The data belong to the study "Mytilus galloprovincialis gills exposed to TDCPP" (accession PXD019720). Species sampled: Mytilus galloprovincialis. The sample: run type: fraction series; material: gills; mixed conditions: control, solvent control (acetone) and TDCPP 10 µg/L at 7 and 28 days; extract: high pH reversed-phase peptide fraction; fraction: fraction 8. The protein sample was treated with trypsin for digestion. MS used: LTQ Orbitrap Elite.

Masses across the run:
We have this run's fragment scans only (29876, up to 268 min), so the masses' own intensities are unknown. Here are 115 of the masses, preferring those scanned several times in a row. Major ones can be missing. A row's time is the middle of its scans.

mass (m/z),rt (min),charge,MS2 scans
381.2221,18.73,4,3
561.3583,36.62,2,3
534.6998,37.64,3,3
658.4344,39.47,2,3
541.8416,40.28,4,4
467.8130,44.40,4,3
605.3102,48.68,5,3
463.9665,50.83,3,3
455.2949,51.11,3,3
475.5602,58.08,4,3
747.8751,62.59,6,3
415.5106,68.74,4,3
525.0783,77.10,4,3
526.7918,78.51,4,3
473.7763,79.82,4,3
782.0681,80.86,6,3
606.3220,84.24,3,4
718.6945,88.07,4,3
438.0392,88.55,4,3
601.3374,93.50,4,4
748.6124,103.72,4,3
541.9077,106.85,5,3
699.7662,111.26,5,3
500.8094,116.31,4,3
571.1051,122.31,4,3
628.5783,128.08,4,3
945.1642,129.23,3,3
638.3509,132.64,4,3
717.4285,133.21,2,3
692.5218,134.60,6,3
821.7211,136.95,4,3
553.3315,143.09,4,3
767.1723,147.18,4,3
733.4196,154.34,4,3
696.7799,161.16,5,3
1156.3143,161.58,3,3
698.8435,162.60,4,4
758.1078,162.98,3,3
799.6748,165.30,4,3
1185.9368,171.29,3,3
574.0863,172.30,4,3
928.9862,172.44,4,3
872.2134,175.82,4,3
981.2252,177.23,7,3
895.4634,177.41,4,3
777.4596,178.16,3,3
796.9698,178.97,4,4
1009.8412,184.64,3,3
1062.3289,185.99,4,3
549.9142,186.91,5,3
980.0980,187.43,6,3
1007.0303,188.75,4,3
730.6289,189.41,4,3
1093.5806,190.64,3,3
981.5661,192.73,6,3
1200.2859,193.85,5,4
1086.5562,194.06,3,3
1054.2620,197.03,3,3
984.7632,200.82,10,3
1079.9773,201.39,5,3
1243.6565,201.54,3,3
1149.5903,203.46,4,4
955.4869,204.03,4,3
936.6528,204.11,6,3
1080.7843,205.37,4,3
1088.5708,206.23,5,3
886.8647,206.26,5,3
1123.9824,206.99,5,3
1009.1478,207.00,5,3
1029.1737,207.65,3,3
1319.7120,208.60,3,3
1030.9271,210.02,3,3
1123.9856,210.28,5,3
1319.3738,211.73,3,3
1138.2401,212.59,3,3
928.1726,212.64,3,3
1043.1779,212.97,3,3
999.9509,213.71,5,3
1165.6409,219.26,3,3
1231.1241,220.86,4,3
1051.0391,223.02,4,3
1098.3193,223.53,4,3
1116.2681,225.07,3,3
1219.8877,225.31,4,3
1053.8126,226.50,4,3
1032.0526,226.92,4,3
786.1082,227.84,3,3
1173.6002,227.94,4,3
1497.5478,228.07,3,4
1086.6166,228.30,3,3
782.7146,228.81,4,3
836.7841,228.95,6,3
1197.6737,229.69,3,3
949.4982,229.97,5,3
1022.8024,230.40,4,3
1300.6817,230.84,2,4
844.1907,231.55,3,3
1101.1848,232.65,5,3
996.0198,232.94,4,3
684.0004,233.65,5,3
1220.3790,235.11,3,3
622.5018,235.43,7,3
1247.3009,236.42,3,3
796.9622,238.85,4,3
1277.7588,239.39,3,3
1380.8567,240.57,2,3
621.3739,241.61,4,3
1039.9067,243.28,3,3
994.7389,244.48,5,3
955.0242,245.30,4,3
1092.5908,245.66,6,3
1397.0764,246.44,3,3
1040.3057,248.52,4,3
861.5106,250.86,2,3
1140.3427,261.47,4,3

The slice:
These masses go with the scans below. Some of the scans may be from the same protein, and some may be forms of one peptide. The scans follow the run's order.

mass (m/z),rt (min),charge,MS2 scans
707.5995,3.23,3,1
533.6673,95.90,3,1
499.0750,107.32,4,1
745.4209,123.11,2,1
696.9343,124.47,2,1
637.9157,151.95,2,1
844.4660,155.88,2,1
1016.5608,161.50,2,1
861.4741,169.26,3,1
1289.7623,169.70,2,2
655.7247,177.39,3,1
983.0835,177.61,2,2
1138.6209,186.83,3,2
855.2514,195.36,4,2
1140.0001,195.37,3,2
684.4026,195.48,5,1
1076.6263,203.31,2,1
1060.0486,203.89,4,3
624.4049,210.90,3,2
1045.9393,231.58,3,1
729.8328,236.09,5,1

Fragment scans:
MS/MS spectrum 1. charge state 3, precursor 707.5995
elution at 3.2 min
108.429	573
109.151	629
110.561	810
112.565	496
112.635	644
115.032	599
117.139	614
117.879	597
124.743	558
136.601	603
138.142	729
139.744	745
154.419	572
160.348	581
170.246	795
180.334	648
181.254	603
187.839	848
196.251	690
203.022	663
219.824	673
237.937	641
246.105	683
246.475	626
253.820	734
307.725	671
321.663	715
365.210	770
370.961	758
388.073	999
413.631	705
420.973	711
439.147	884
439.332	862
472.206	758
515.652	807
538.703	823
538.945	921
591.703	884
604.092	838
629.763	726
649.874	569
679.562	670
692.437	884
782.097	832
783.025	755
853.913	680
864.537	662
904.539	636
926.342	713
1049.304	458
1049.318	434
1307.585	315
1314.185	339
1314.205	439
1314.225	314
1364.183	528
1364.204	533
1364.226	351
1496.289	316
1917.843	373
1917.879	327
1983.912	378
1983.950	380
Proposed peptide: no reliable match

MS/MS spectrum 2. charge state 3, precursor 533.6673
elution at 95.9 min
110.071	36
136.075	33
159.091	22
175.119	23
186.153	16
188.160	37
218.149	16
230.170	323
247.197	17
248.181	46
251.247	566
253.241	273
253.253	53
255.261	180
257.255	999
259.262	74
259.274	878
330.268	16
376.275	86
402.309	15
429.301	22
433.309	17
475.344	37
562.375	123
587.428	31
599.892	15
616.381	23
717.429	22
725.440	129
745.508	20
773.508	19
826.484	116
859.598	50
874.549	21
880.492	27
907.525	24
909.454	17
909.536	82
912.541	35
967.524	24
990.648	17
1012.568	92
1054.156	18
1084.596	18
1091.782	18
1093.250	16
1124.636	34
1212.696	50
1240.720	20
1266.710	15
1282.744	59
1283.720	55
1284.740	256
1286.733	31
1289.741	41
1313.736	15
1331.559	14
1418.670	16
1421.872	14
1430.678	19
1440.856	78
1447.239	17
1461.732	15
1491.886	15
Proposed peptide: [TMT6plex]-K[TMT6plex]WTYSVK[TMT6plex]
Confidence: 0.90
From: Small heat shock protein 24.1 (G3GAE5)
Ion assignments:
230.170: whole tag
725.440: y_4
562.375: y_3
826.484: y_5
1012.568: y_6
376.275: y_1
475.344: y_2
136.075: immonium Y
587.428: b_1
159.091: immonium W
874.549: b_3
745.508: a_2
773.508: b_2

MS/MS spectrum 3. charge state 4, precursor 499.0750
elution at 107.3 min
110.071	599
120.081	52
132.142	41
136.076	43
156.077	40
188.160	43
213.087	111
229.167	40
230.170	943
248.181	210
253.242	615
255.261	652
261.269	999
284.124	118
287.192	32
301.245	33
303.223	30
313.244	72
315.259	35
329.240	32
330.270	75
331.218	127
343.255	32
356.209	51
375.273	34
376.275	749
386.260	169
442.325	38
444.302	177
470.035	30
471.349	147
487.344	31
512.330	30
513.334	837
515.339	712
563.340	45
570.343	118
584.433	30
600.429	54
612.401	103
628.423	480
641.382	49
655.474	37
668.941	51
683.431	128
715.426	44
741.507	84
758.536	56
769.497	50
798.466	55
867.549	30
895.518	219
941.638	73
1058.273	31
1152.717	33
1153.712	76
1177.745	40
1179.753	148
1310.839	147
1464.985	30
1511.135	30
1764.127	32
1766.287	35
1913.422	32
Proposed peptide: [TMT6plex]-TLAIIK[TMT6plex]PDAVHK[TMT6plex]
Confidence: 0.99
From: Nucleoside diphosphate kinase homolog 5 (MGAL_10B026190, A0A8B6DBB7)
Ion assignments:
230.170: whole tag
513.334: y_2
376.275: y_1
515.339: b_3
110.071: immonium H
628.423: b_4
895.518: y_6
444.302: b_2
471.349: internal IK[TMT6plex]
1310.839: b_8
683.431: internal IK[TMT6plex]PD
331.218: b_1
570.343: internal K[TMT6plex]PD
284.124: internal PDA
213.087: internal PD
612.401: y_3
741.507: b_5
798.466: y_5
600.429: a_4
641.382: internal K[TMT6plex]PDA
655.474: internal AIIK[TMT6plex]
487.344: a_3
303.223: a_1
584.433: internal IIK[TMT6plex]

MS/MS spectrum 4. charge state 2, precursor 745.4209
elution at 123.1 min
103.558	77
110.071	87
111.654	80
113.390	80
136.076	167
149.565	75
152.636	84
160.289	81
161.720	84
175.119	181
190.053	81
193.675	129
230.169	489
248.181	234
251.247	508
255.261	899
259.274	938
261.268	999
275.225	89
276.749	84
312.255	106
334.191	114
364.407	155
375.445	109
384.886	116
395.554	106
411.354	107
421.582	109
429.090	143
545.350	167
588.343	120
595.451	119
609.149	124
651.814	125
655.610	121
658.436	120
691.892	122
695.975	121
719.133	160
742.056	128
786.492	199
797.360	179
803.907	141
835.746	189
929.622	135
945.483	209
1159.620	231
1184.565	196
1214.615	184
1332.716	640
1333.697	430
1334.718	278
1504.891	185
Proposed peptide: [TMT6plex]-TTIIQVVC[Carbamidomethyl]GNR
Confidence: 0.70
From: Cation-dependent mannose-6-phosphate receptor (MGAL_10B022911, A0A8B6E012), if the peptide is right
Ion assignments:
230.169: whole tag
1159.620: y_10
945.483: y_8
786.492: b_5
175.119: y_1
545.350: b_3
658.436: b_4

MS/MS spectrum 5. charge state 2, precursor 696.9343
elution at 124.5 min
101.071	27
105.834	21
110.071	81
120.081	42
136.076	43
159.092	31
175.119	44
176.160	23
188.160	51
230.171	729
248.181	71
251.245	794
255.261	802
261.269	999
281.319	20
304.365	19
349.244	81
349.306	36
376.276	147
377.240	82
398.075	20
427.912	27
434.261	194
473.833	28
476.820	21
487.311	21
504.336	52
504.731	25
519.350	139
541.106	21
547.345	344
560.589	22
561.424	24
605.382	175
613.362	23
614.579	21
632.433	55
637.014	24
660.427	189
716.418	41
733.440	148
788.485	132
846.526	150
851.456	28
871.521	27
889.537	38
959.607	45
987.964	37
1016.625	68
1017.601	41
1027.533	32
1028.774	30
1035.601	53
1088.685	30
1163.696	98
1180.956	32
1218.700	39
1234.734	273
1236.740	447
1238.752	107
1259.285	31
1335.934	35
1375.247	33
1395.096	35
Proposed peptide: [TMT6plex]-FGLIQTQK[TMT6plex]
Confidence: 0.99
From: IST1 homolog (MGAL_10B034749, A0A8B6EWB6)
Ion assignments:
230.171: whole tag
547.345: b_3
434.261: b_2
660.427: b_4
605.382: y_3
846.526: y_5
733.440: y_4
376.276: y_1
519.350: a_3
788.485: b_5
377.240: b_1
349.244: a_1
1016.625: y_7
632.433: a_4
504.336: y_2
959.607: y_6
120.081: immonium F
716.418: y_4-NH3
1017.601: b_7
889.537: b_6
101.071: immonium Q
871.521: b_6-H2O
487.311: y_2-NH3

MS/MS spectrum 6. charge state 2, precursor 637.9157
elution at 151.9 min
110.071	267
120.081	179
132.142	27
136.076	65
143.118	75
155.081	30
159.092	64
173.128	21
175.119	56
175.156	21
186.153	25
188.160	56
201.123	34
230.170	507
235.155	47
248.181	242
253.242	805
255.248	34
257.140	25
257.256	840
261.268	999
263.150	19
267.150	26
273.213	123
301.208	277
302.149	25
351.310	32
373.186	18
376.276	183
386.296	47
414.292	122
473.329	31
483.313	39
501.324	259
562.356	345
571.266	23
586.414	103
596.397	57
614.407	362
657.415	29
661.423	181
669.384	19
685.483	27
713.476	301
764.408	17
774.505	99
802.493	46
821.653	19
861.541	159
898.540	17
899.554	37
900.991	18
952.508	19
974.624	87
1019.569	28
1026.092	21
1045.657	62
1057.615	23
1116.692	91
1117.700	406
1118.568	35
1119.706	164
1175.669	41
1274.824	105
Proposed peptide: [TMT6plex]-AISLVWK[TMT6plex]
Confidence: 0.99
From: Succinate dehydrogenase [ubiquinone] cytochrome b small subunit (MGAL_10B067815, A0A8B6C9B9)
Ion assignments:
230.170: whole tag
614.407: b_4
562.356: y_2
713.476: b_5
301.208: b_1
501.324: b_3
376.276: y_1
661.423: y_3
861.541: y_5
273.213: a_1
414.292: b_2
1274.824: precursor
586.414: a_4
774.505: y_4
974.624: y_6
159.092: immonium W
596.397: b_4-H2O
386.296: a_2
483.313: b_3-H2O
899.554: b_6
473.329: a_3
685.483: a_5

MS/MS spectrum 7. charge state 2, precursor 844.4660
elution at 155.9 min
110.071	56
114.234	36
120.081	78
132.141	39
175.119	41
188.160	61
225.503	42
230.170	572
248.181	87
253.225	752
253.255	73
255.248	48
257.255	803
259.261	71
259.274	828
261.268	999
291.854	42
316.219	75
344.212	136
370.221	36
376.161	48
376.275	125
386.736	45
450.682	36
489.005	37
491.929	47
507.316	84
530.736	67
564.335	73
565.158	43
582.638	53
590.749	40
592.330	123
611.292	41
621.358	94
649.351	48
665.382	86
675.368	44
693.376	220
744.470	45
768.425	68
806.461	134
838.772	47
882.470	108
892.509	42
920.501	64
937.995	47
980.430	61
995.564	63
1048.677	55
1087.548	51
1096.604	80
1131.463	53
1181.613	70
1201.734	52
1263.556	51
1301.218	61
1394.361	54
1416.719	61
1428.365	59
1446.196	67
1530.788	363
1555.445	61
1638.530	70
Proposed peptide: [TMT6plex]-NTFTLNFNMK[TMT6plex]
Confidence: 0.99
From: Uncharacterized protein (MGAL_10B030373, A0A8B6DR16)
Ion assignments:
230.170: whole tag
693.376: b_4
344.212: b_1
806.461: b_5
376.275: y_1
592.330: b_3
882.470: y_5
621.358: y_3
665.382: a_4
507.316: y_2
1096.604: y_7
120.081: immonium F
316.219: a_1
564.335: a_3
1181.613: b_8
768.425: y_4
920.501: b_6
995.564: y_6
376.161: internal NFN
675.368: b_4-H2O
892.509: a_6

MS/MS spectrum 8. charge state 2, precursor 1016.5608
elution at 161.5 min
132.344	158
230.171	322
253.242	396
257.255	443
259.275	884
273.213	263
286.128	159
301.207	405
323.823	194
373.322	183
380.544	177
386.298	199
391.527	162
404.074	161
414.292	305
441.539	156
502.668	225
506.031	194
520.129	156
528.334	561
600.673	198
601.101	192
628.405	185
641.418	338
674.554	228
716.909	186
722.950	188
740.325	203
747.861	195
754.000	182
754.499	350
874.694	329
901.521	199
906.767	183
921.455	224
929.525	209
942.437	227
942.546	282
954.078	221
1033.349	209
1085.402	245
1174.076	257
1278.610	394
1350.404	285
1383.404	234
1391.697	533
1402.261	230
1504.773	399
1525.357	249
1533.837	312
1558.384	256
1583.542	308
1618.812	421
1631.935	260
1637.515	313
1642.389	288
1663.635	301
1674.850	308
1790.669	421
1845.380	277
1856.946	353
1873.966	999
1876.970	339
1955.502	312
Proposed peptide: [TMT6plex]-ALNLLTQQGFSNVNGGR[Methyl]
Confidence: 0.35
From: VWFA domain-containing protein (MGAL_10B003084, A0A8B6ELM7), if the peptide is right
Ion assignments:
528.334: b_3
1391.697: y_13
1618.812: y_15
301.207: b_1
1504.773: y_14
1278.610: y_12
754.499: b_5
641.418: b_4
230.171: whole tag
414.292: b_2
273.213: a_1
921.455: y_9
386.298: a_2

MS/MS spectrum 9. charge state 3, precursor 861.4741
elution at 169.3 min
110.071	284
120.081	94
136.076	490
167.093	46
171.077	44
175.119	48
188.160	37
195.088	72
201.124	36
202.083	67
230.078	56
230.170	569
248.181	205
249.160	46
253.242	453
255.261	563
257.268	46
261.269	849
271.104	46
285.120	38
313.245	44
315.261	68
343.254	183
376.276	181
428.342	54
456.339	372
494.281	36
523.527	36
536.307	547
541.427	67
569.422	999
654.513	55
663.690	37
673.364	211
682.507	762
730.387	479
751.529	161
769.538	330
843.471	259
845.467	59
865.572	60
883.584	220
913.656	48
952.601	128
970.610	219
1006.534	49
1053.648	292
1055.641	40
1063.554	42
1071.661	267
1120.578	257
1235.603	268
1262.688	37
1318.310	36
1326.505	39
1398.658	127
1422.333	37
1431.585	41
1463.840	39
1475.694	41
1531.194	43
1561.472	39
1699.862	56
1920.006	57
Proposed peptide: [TMT6plex]-LLLISNSTLYDGGYLGHC[Carbamidomethyl]K[TMT6plex]
Confidence: 0.99
From: dipeptidase E (MGAL_10B039116, A0A8B6CBT9)
Ion assignments:
569.422: b_3
682.507: b_4
230.170: whole tag
536.307: y_2
136.076: immonium Y
730.387: y_4
456.339: b_2
769.538: b_5
1053.648: b_8-H2O
110.071: immonium H
1235.603: y_9
1071.661: b_8
843.471: y_5
1120.578: y_8
883.584: b_6
970.610: b_7
673.364: y_3
343.254: b_1
376.276: y_1
751.529: b_5-H2O
952.601: b_7-H2O
1398.658: y_10
195.088: internal GH
315.261: a_1
541.427: a_3
202.083: internal SN
865.572: b_6-H2O
230.078: internal DGG
654.513: a_4
428.342: a_2
1006.534: y_6
167.093: internal GH-CO
1063.554: y_7
201.124: internal IS

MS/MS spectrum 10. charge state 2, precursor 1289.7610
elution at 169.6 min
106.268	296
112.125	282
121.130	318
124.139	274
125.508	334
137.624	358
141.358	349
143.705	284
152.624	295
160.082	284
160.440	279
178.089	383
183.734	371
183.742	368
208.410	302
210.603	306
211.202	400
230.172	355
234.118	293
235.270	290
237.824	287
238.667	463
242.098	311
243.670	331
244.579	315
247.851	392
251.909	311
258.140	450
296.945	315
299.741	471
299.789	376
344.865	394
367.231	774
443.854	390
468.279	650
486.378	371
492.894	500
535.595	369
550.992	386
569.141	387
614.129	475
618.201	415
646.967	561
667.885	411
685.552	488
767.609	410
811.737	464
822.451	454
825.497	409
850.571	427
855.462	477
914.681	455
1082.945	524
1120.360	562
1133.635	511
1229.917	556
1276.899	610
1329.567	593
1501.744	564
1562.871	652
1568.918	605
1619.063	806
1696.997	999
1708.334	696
Proposed peptide: [TMT6plex]-HTLTVTGAILTVTISPATANVIR
Confidence: 0.60
From: Hemicentin (MGAL_10B052986, A0A8B6GHQ6), if the peptide is right
Ion assignments:
1696.997: y_17
367.231: b_1
468.279: b_2
1568.918: y_15
230.172: whole tag

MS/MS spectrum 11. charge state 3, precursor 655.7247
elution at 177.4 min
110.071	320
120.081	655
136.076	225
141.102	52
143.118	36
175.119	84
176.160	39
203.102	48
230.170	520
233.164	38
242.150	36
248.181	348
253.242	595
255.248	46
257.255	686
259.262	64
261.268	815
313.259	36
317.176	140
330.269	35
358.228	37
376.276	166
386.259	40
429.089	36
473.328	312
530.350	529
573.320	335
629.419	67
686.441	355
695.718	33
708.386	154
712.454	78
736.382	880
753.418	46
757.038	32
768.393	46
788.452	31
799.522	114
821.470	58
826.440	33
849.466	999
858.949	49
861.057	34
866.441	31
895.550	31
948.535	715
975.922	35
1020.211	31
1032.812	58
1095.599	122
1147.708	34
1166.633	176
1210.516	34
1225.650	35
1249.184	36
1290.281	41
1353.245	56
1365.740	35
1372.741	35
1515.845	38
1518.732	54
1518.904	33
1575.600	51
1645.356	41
Proposed peptide: [TMT6plex]-QTNYLVFAIGVGPK[TMT6plex]
Confidence: 0.99
From: VWFA domain-containing protein (MGAL_10B003084, A0A8B6ELM7)
Ion assignments:
849.466: b_5
736.382: b_4
948.535: b_6
120.081: immonium F
530.350: y_3
230.170: whole tag
686.441: y_5
573.320: b_3
473.328: y_2
136.076: immonium Y
1166.633: b_8
376.276: y_1
708.386: a_4
1095.599: b_7
799.522: y_6
629.419: y_4
821.470: a_5
358.228: b_1
242.150: internal AIG

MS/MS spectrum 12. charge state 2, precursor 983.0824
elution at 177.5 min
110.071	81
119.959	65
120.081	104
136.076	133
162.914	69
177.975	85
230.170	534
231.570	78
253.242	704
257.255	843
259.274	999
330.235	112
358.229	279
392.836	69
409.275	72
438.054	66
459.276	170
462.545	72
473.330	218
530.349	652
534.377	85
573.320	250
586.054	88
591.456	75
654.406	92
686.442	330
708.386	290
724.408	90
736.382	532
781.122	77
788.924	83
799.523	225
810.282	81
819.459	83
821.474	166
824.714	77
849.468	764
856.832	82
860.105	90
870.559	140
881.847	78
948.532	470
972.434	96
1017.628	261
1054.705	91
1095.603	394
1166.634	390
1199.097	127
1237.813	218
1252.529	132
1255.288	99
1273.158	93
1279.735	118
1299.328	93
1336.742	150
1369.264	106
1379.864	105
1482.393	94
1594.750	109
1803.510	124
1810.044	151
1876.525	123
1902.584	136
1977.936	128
The same neutral mass as scan 11, in a different charge state and at about the same time. The peaks in common include that scan's b_5, b_6, b_7, b_8, y_2, y_3, y_5 and y_6.
Proposed peptide: [TMT6plex]-QTNYLVFAIGVGPK[TMT6plex]
Confidence: 0.99
From: VWFA domain-containing protein (MGAL_10B003084, A0A8B6ELM7)
Ion assignments:
849.468: b_5
530.349: y_3
230.170: whole tag
736.382: b_4
948.532: b_6
1095.603: b_7
1166.634: b_8
686.442: y_5
708.386: a_4
358.229: b_1
1017.628: y_8
573.320: b_3
799.523: y_6
473.330: y_2
459.276: b_2
821.474: a_5
1336.742: b_10
870.559: y_7
136.076: immonium Y
1279.735: b_9
330.235: a_1
120.081: immonium F

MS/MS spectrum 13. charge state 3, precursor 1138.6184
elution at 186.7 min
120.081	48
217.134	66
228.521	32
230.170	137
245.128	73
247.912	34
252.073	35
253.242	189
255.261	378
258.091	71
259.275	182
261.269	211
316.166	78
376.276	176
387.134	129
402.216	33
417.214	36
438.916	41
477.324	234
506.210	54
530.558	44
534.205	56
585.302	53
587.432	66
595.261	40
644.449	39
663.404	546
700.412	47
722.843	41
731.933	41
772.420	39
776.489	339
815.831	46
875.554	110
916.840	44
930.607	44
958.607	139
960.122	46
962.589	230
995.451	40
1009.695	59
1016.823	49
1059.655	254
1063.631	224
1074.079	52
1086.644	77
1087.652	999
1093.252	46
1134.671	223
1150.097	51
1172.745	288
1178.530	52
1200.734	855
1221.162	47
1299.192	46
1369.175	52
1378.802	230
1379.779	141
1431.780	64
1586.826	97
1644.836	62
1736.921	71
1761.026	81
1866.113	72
Proposed peptide: [TMT6plex]-K[TMT6plex]GQSVEIPC[Carbamidomethyl]EFTSNPFATSVIWTK[TMT6plex]
Confidence: 0.99
From: Hemicentin (MGAL_10B052986, A0A8B6GHQ6)
Ion assignments:
1087.652: b_6
1200.734: b_7
663.404: y_3
776.489: y_4
1172.745: a_7
1059.655: a_6
477.324: y_2
1378.802: y_10
962.589: y_6
1063.631: y_7
1134.671: y_8
376.276: y_1
958.607: b_5
230.170: whole tag
387.134: internal PC[Carbamidomethyl]E
875.554: y_5
316.166: internal PFA
245.128: internal PF
258.091: internal PC[Carbamidomethyl]
587.432: b_1
217.134: internal PF-CO
534.205: internal PC[Carbamidomethyl]EF
120.081: immonium F
644.449: b_2
417.214: internal PFAT

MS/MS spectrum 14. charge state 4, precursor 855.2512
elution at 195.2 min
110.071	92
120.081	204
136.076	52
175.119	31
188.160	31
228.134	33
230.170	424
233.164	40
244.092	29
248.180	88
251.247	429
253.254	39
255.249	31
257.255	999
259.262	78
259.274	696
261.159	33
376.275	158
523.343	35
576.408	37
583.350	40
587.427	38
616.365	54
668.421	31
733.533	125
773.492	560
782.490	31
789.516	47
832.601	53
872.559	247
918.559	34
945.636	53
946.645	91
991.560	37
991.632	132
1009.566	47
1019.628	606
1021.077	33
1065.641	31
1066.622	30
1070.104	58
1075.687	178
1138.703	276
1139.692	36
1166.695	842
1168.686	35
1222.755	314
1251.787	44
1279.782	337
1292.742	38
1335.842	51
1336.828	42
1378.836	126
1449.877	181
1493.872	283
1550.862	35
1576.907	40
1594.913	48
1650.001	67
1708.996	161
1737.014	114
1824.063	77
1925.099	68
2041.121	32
Proposed peptide: unknown

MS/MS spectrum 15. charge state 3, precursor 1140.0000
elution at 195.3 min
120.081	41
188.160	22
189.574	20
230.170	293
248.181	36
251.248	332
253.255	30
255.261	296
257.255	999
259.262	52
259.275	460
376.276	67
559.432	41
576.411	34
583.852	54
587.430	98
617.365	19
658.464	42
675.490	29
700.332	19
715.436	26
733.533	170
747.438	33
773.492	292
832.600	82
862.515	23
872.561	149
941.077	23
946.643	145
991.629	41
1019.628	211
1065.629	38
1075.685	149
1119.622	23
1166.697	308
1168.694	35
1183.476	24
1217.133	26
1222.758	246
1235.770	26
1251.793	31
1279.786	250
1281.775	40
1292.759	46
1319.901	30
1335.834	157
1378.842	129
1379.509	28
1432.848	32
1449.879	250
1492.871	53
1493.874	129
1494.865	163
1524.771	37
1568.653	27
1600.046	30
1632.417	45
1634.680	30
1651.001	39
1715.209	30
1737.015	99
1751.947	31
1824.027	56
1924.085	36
Proposed peptide: unknown

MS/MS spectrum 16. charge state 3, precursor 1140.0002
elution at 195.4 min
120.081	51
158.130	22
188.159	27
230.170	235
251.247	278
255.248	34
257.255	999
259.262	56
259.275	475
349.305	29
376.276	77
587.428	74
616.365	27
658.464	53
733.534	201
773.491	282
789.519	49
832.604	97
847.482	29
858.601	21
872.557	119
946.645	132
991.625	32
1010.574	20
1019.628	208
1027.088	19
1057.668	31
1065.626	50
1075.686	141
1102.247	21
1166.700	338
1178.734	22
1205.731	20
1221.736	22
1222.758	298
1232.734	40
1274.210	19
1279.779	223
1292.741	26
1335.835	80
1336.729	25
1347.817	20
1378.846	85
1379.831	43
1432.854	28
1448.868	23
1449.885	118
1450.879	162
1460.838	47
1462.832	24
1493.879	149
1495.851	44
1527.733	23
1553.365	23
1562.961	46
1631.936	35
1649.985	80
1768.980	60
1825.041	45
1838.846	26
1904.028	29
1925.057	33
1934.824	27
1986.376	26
Proposed peptide: unknown

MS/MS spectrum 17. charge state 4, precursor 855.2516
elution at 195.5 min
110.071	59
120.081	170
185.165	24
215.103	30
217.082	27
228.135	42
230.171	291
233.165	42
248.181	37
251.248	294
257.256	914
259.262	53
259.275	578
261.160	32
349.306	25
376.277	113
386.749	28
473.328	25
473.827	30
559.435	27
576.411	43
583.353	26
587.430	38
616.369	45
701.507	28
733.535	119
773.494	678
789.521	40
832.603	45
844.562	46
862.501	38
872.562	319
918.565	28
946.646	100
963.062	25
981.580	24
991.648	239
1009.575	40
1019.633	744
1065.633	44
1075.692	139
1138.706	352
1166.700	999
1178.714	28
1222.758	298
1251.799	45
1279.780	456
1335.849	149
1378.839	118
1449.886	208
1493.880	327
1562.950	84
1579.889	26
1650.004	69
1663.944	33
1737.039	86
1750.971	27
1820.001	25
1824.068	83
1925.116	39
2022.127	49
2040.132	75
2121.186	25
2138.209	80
Proposed peptide: no confident match

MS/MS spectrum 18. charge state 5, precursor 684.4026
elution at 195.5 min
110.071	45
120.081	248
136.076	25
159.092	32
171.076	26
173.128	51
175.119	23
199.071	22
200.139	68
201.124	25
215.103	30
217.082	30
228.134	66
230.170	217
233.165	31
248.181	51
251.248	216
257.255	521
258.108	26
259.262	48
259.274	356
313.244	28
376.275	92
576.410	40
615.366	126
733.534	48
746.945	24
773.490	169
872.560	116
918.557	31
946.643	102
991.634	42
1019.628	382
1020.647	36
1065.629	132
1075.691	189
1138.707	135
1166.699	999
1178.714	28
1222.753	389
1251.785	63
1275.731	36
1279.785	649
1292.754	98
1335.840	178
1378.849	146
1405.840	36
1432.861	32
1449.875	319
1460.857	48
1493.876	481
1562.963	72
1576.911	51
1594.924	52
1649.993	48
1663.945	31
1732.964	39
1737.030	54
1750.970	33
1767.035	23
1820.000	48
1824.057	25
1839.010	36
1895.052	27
Proposed peptide: no confident match

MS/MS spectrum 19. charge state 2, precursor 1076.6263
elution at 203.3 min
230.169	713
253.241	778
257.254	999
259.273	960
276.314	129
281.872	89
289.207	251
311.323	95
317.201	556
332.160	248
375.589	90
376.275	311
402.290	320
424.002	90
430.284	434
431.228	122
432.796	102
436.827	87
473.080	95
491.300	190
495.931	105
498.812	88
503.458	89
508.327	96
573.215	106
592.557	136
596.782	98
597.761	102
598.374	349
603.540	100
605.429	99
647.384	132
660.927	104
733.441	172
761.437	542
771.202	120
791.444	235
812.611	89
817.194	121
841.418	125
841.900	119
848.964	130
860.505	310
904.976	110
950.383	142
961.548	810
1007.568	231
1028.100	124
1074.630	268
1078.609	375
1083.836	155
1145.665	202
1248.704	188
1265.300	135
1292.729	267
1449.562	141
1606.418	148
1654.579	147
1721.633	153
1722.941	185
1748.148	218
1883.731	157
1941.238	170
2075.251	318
Proposed peptide: [TMT6plex]-SLPAYVFAIGIGSGVDK[TMT6plex]
Confidence: 0.99
From: VWFA domain-containing protein (MGAL_10B003084, A0A8B6ELM7)
Ion assignments:
961.548: y_8
230.169: whole tag
317.201: b_1
761.437: b_5
430.284: b_2
1078.609: b_8
598.374: b_4
402.290: a_2
376.275: y_1
860.505: b_6
1074.630: y_9
1292.729: y_11
289.207: a_1
332.160: internal PAY
791.444: y_6
1007.568: b_7
1145.665: y_10
491.300: y_2
1248.704: b_10
1722.941: y_15
733.441: a_5
647.384: y_4
431.228: internal PAYV

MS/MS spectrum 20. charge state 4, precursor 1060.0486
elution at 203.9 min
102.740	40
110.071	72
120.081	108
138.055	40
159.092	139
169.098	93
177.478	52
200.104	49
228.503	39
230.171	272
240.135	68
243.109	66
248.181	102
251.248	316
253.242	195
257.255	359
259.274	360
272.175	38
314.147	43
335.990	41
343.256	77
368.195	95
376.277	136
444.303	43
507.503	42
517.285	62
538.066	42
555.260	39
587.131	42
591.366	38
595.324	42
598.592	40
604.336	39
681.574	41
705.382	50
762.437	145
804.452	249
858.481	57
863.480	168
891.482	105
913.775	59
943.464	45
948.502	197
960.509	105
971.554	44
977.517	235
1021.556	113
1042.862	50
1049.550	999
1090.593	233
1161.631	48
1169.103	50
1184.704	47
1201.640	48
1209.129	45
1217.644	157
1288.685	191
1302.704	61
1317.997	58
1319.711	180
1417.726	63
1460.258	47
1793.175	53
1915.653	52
Proposed peptide: [TMT6plex]-ITC[Carbamidomethyl]TVSGTPAAQNIAWLFTAAGSNQQTQLNTGNSQK[TMT6plex]
Confidence: 0.99
From: Hemicentin (MGAL_10B052986, A0A8B6GHQ6)
Ion assignments:
1049.550: b_8
230.171: whole tag
804.452: b_5
977.517: y_7
1090.593: y_8
948.502: b_7
1288.685: b_11
1319.711: y_10
863.480: y_6
1217.644: b_10
762.437: y_5
159.092: immonium W
376.277: y_1
1021.556: a_8
120.081: immonium F
891.482: b_6
960.509: y_7-NH3
368.195: internal PAAQ
169.098: internal PA
343.256: b_1
240.135: internal PAA
243.109: internal QN
1302.704: y_10-NH3
1169.103: y_20++
705.382: b_4
200.104: internal AQ
1201.640: y_9-NH3
444.303: b_2
314.147: internal AQN
595.324: internal PAAQNI
604.336: b_3
591.366: y_3

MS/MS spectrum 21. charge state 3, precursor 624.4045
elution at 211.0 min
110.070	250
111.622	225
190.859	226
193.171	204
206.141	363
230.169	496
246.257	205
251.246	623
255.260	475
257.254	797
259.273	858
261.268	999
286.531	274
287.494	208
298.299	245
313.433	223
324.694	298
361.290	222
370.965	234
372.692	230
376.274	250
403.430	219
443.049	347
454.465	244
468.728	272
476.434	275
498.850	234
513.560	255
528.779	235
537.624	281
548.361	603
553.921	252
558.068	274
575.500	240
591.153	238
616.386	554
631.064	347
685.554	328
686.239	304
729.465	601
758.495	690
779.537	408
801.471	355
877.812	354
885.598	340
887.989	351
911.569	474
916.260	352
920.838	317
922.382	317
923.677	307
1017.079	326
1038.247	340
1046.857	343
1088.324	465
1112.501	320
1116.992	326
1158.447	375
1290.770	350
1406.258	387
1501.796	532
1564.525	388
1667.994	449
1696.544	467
Proposed peptide: [TMT6plex]-TLATLISAIPLTAK[TMT6plex]
Confidence: 0.90
From: Ribose-phosphate pyrophosphokinase (MGAL_10B001490, A0A8B6F652)
Ion assignments:
758.495: y_5
548.361: y_3
729.465: b_5
616.386: b_4
230.169: whole tag
911.569: b_7-H2O
376.274: y_1

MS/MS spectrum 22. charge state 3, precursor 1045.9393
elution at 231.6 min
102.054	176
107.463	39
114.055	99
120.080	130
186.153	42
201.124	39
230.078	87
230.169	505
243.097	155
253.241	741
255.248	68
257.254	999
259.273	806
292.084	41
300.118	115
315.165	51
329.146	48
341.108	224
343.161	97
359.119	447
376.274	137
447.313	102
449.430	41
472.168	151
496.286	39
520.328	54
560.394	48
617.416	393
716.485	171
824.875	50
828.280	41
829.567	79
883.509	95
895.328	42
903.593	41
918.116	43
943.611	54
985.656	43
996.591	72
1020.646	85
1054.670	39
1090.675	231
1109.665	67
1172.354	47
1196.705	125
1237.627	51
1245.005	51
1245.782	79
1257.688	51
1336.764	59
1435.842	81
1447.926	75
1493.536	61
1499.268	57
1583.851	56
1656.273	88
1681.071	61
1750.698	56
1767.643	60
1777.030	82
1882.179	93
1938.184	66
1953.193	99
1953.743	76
Proposed peptide: [Acetyl]-AEGGDINDVIASFK[TMT6plex]K[TMT6plex]FNLVGLAK[TMT6plex]
Confidence: 0.99
From: Tubulin polymerization-promoting protein family member 3 (MGAL_10B070910, A0A8B6EIH5)
Ion assignments:
230.169: whole tag
359.119: internal EGGD
617.416: y_4
1090.675: y_8
102.054: immonium E
716.485: y_5
243.097: b_2
472.168: b_5
376.274: y_1
120.080: immonium F
300.118: b_3
447.313: y_2
114.055: b_1
343.161: internal DIN
230.078: internal GGD
829.567: y_6
1447.926: y_9
943.611: y_7
329.146: internal NDV
560.394: y_3

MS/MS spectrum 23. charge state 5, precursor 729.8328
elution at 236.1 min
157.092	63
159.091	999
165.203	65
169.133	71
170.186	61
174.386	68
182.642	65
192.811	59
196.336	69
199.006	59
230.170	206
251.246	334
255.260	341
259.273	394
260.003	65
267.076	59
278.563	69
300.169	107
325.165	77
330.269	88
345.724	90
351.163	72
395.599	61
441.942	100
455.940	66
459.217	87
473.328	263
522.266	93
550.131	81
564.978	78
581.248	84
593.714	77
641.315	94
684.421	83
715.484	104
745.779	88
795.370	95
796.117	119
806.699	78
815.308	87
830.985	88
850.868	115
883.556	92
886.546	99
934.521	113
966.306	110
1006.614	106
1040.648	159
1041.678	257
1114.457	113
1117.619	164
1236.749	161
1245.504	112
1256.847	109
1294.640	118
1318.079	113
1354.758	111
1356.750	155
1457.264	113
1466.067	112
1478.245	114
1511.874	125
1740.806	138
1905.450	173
Proposed peptide: [TMT6plex]-QK[TMT6plex]PIDPVIWLADWLLENNPNK[TMT6plex]PK[TMT6plex]
Confidence: 0.90
From: Nucleoside diphosphate kinase homolog 5 (MGAL_10B026190, A0A8B6DBB7)
Ion assignments:
159.091: immonium W
473.328: y_2
1041.678: y_5
230.170: whole tag
1040.648: b_5
715.484: b_2

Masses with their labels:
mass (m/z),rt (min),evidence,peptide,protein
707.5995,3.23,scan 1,unassigned,-
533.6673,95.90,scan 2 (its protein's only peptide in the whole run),[TMT6plex]-K[TMT6plex]WTYSVK[TMT6plex],Small heat shock protein 24.1 (G3GAE5) (rests on one peptide)
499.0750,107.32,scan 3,[TMT6plex]-TLAIIK[TMT6plex]PDAVHK[TMT6plex],Nucleoside diphosphate kinase homolog 5 (A0A8B6DBB7)
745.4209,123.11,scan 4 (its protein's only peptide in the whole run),[TMT6plex]-TTIIQVVC[Carbamidomethyl]GNR (uncertain),"Cation-dependent mannose-6-phosphate receptor (A0A8B6E012), if the peptide is right (rests on one peptide)"
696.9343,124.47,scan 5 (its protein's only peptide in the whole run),[TMT6plex]-FGLIQTQK[TMT6plex],IST1 homolog (A0A8B6EWB6) (rests on one peptide)
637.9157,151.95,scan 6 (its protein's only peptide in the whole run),[TMT6plex]-AISLVWK[TMT6plex],Succinate dehydrogenase [ubiquinone] cytochrome b small subunit (A0A8B6C9B9) (rests on one peptide)
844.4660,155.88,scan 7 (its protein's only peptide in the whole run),[TMT6plex]-NTFTLNFNMK[TMT6plex],Uncharacterized protein (A0A8B6DR16) (rests on one peptide)
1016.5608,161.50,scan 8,[TMT6plex]-ALNLLTQQGFSNVNGGR[Methyl] (only a guess),"VWFA domain-containing protein (A0A8B6ELM7), if the peptide is right"
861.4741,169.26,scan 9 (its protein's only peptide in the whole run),[TMT6plex]-LLLISNSTLYDGGYLGHC[Carbamidomethyl]K[TMT6plex],dipeptidase E (A0A8B6CBT9) (rests on one peptide)
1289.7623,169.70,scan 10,[TMT6plex]-HTLTVTGAILTVTISPATANVIR (uncertain),"Hemicentin (A0A8B6GHQ6), if the peptide is right"
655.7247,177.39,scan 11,[TMT6plex]-QTNYLVFAIGVGPK[TMT6plex],VWFA domain-containing protein (A0A8B6ELM7)
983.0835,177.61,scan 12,[TMT6plex]-QTNYLVFAIGVGPK[TMT6plex],VWFA domain-containing protein (A0A8B6ELM7)
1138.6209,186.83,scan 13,[TMT6plex]-K[TMT6plex]GQSVEIPC[Carbamidomethyl]EFTSNPFATSVIWTK[TMT6plex],Hemicentin (A0A8B6GHQ6)
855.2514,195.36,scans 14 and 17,unassigned,-
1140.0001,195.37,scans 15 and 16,unassigned,-
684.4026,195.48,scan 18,unassigned,-
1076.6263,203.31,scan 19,[TMT6plex]-SLPAYVFAIGIGSGVDK[TMT6plex],VWFA domain-containing protein (A0A8B6ELM7)
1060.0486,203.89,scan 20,[TMT6plex]-ITC[Carbamidomethyl]TVSGTPAAQNIAWLFTAAGSNQQTQLNTGNSQK[TMT6plex],Hemicentin (A0A8B6GHQ6)
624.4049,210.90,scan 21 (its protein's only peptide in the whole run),[TMT6plex]-TLATLISAIPLTAK[TMT6plex],Ribose-phosphate pyrophosphokinase (A0A8B6F652) (rests on one peptide)
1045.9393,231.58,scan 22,[Acetyl]-AEGGDINDVIASFK[TMT6plex]K[TMT6plex]FNLVGLAK[TMT6plex],Tubulin polymerization-promoting protein family member 3 (A0A8B6EIH5)
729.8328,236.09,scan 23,[TMT6plex]-QK[TMT6plex]PIDPVIWLADWLLENNPNK[TMT6plex]PK[TMT6plex],Nucleoside diphosphate kinase homolog 5 (A0A8B6DBB7)

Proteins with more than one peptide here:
- Scans 3 and 23: 2 peptides of Nucleoside diphosphate kinase homolog 5 (MGAL_10B026190, A0A8B6DBB7). These scans cover residues 20-31 and 184-206 of its 214 residues.
- Scans 11, 12 and 19: 2 peptides of VWFA domain-containing protein (MGAL_10B003084, A0A8B6ELM7). These scans cover residues 148-164 and 362-375 of its 599 residues. Scan 8 may belong here too.
- Scans 13 and 20: 2 peptides of Hemicentin (MGAL_10B052986, A0A8B6GHQ6). These scans cover residues 556-591 and 3601-3624 of its 4073 residues. Scan 10 may belong here too.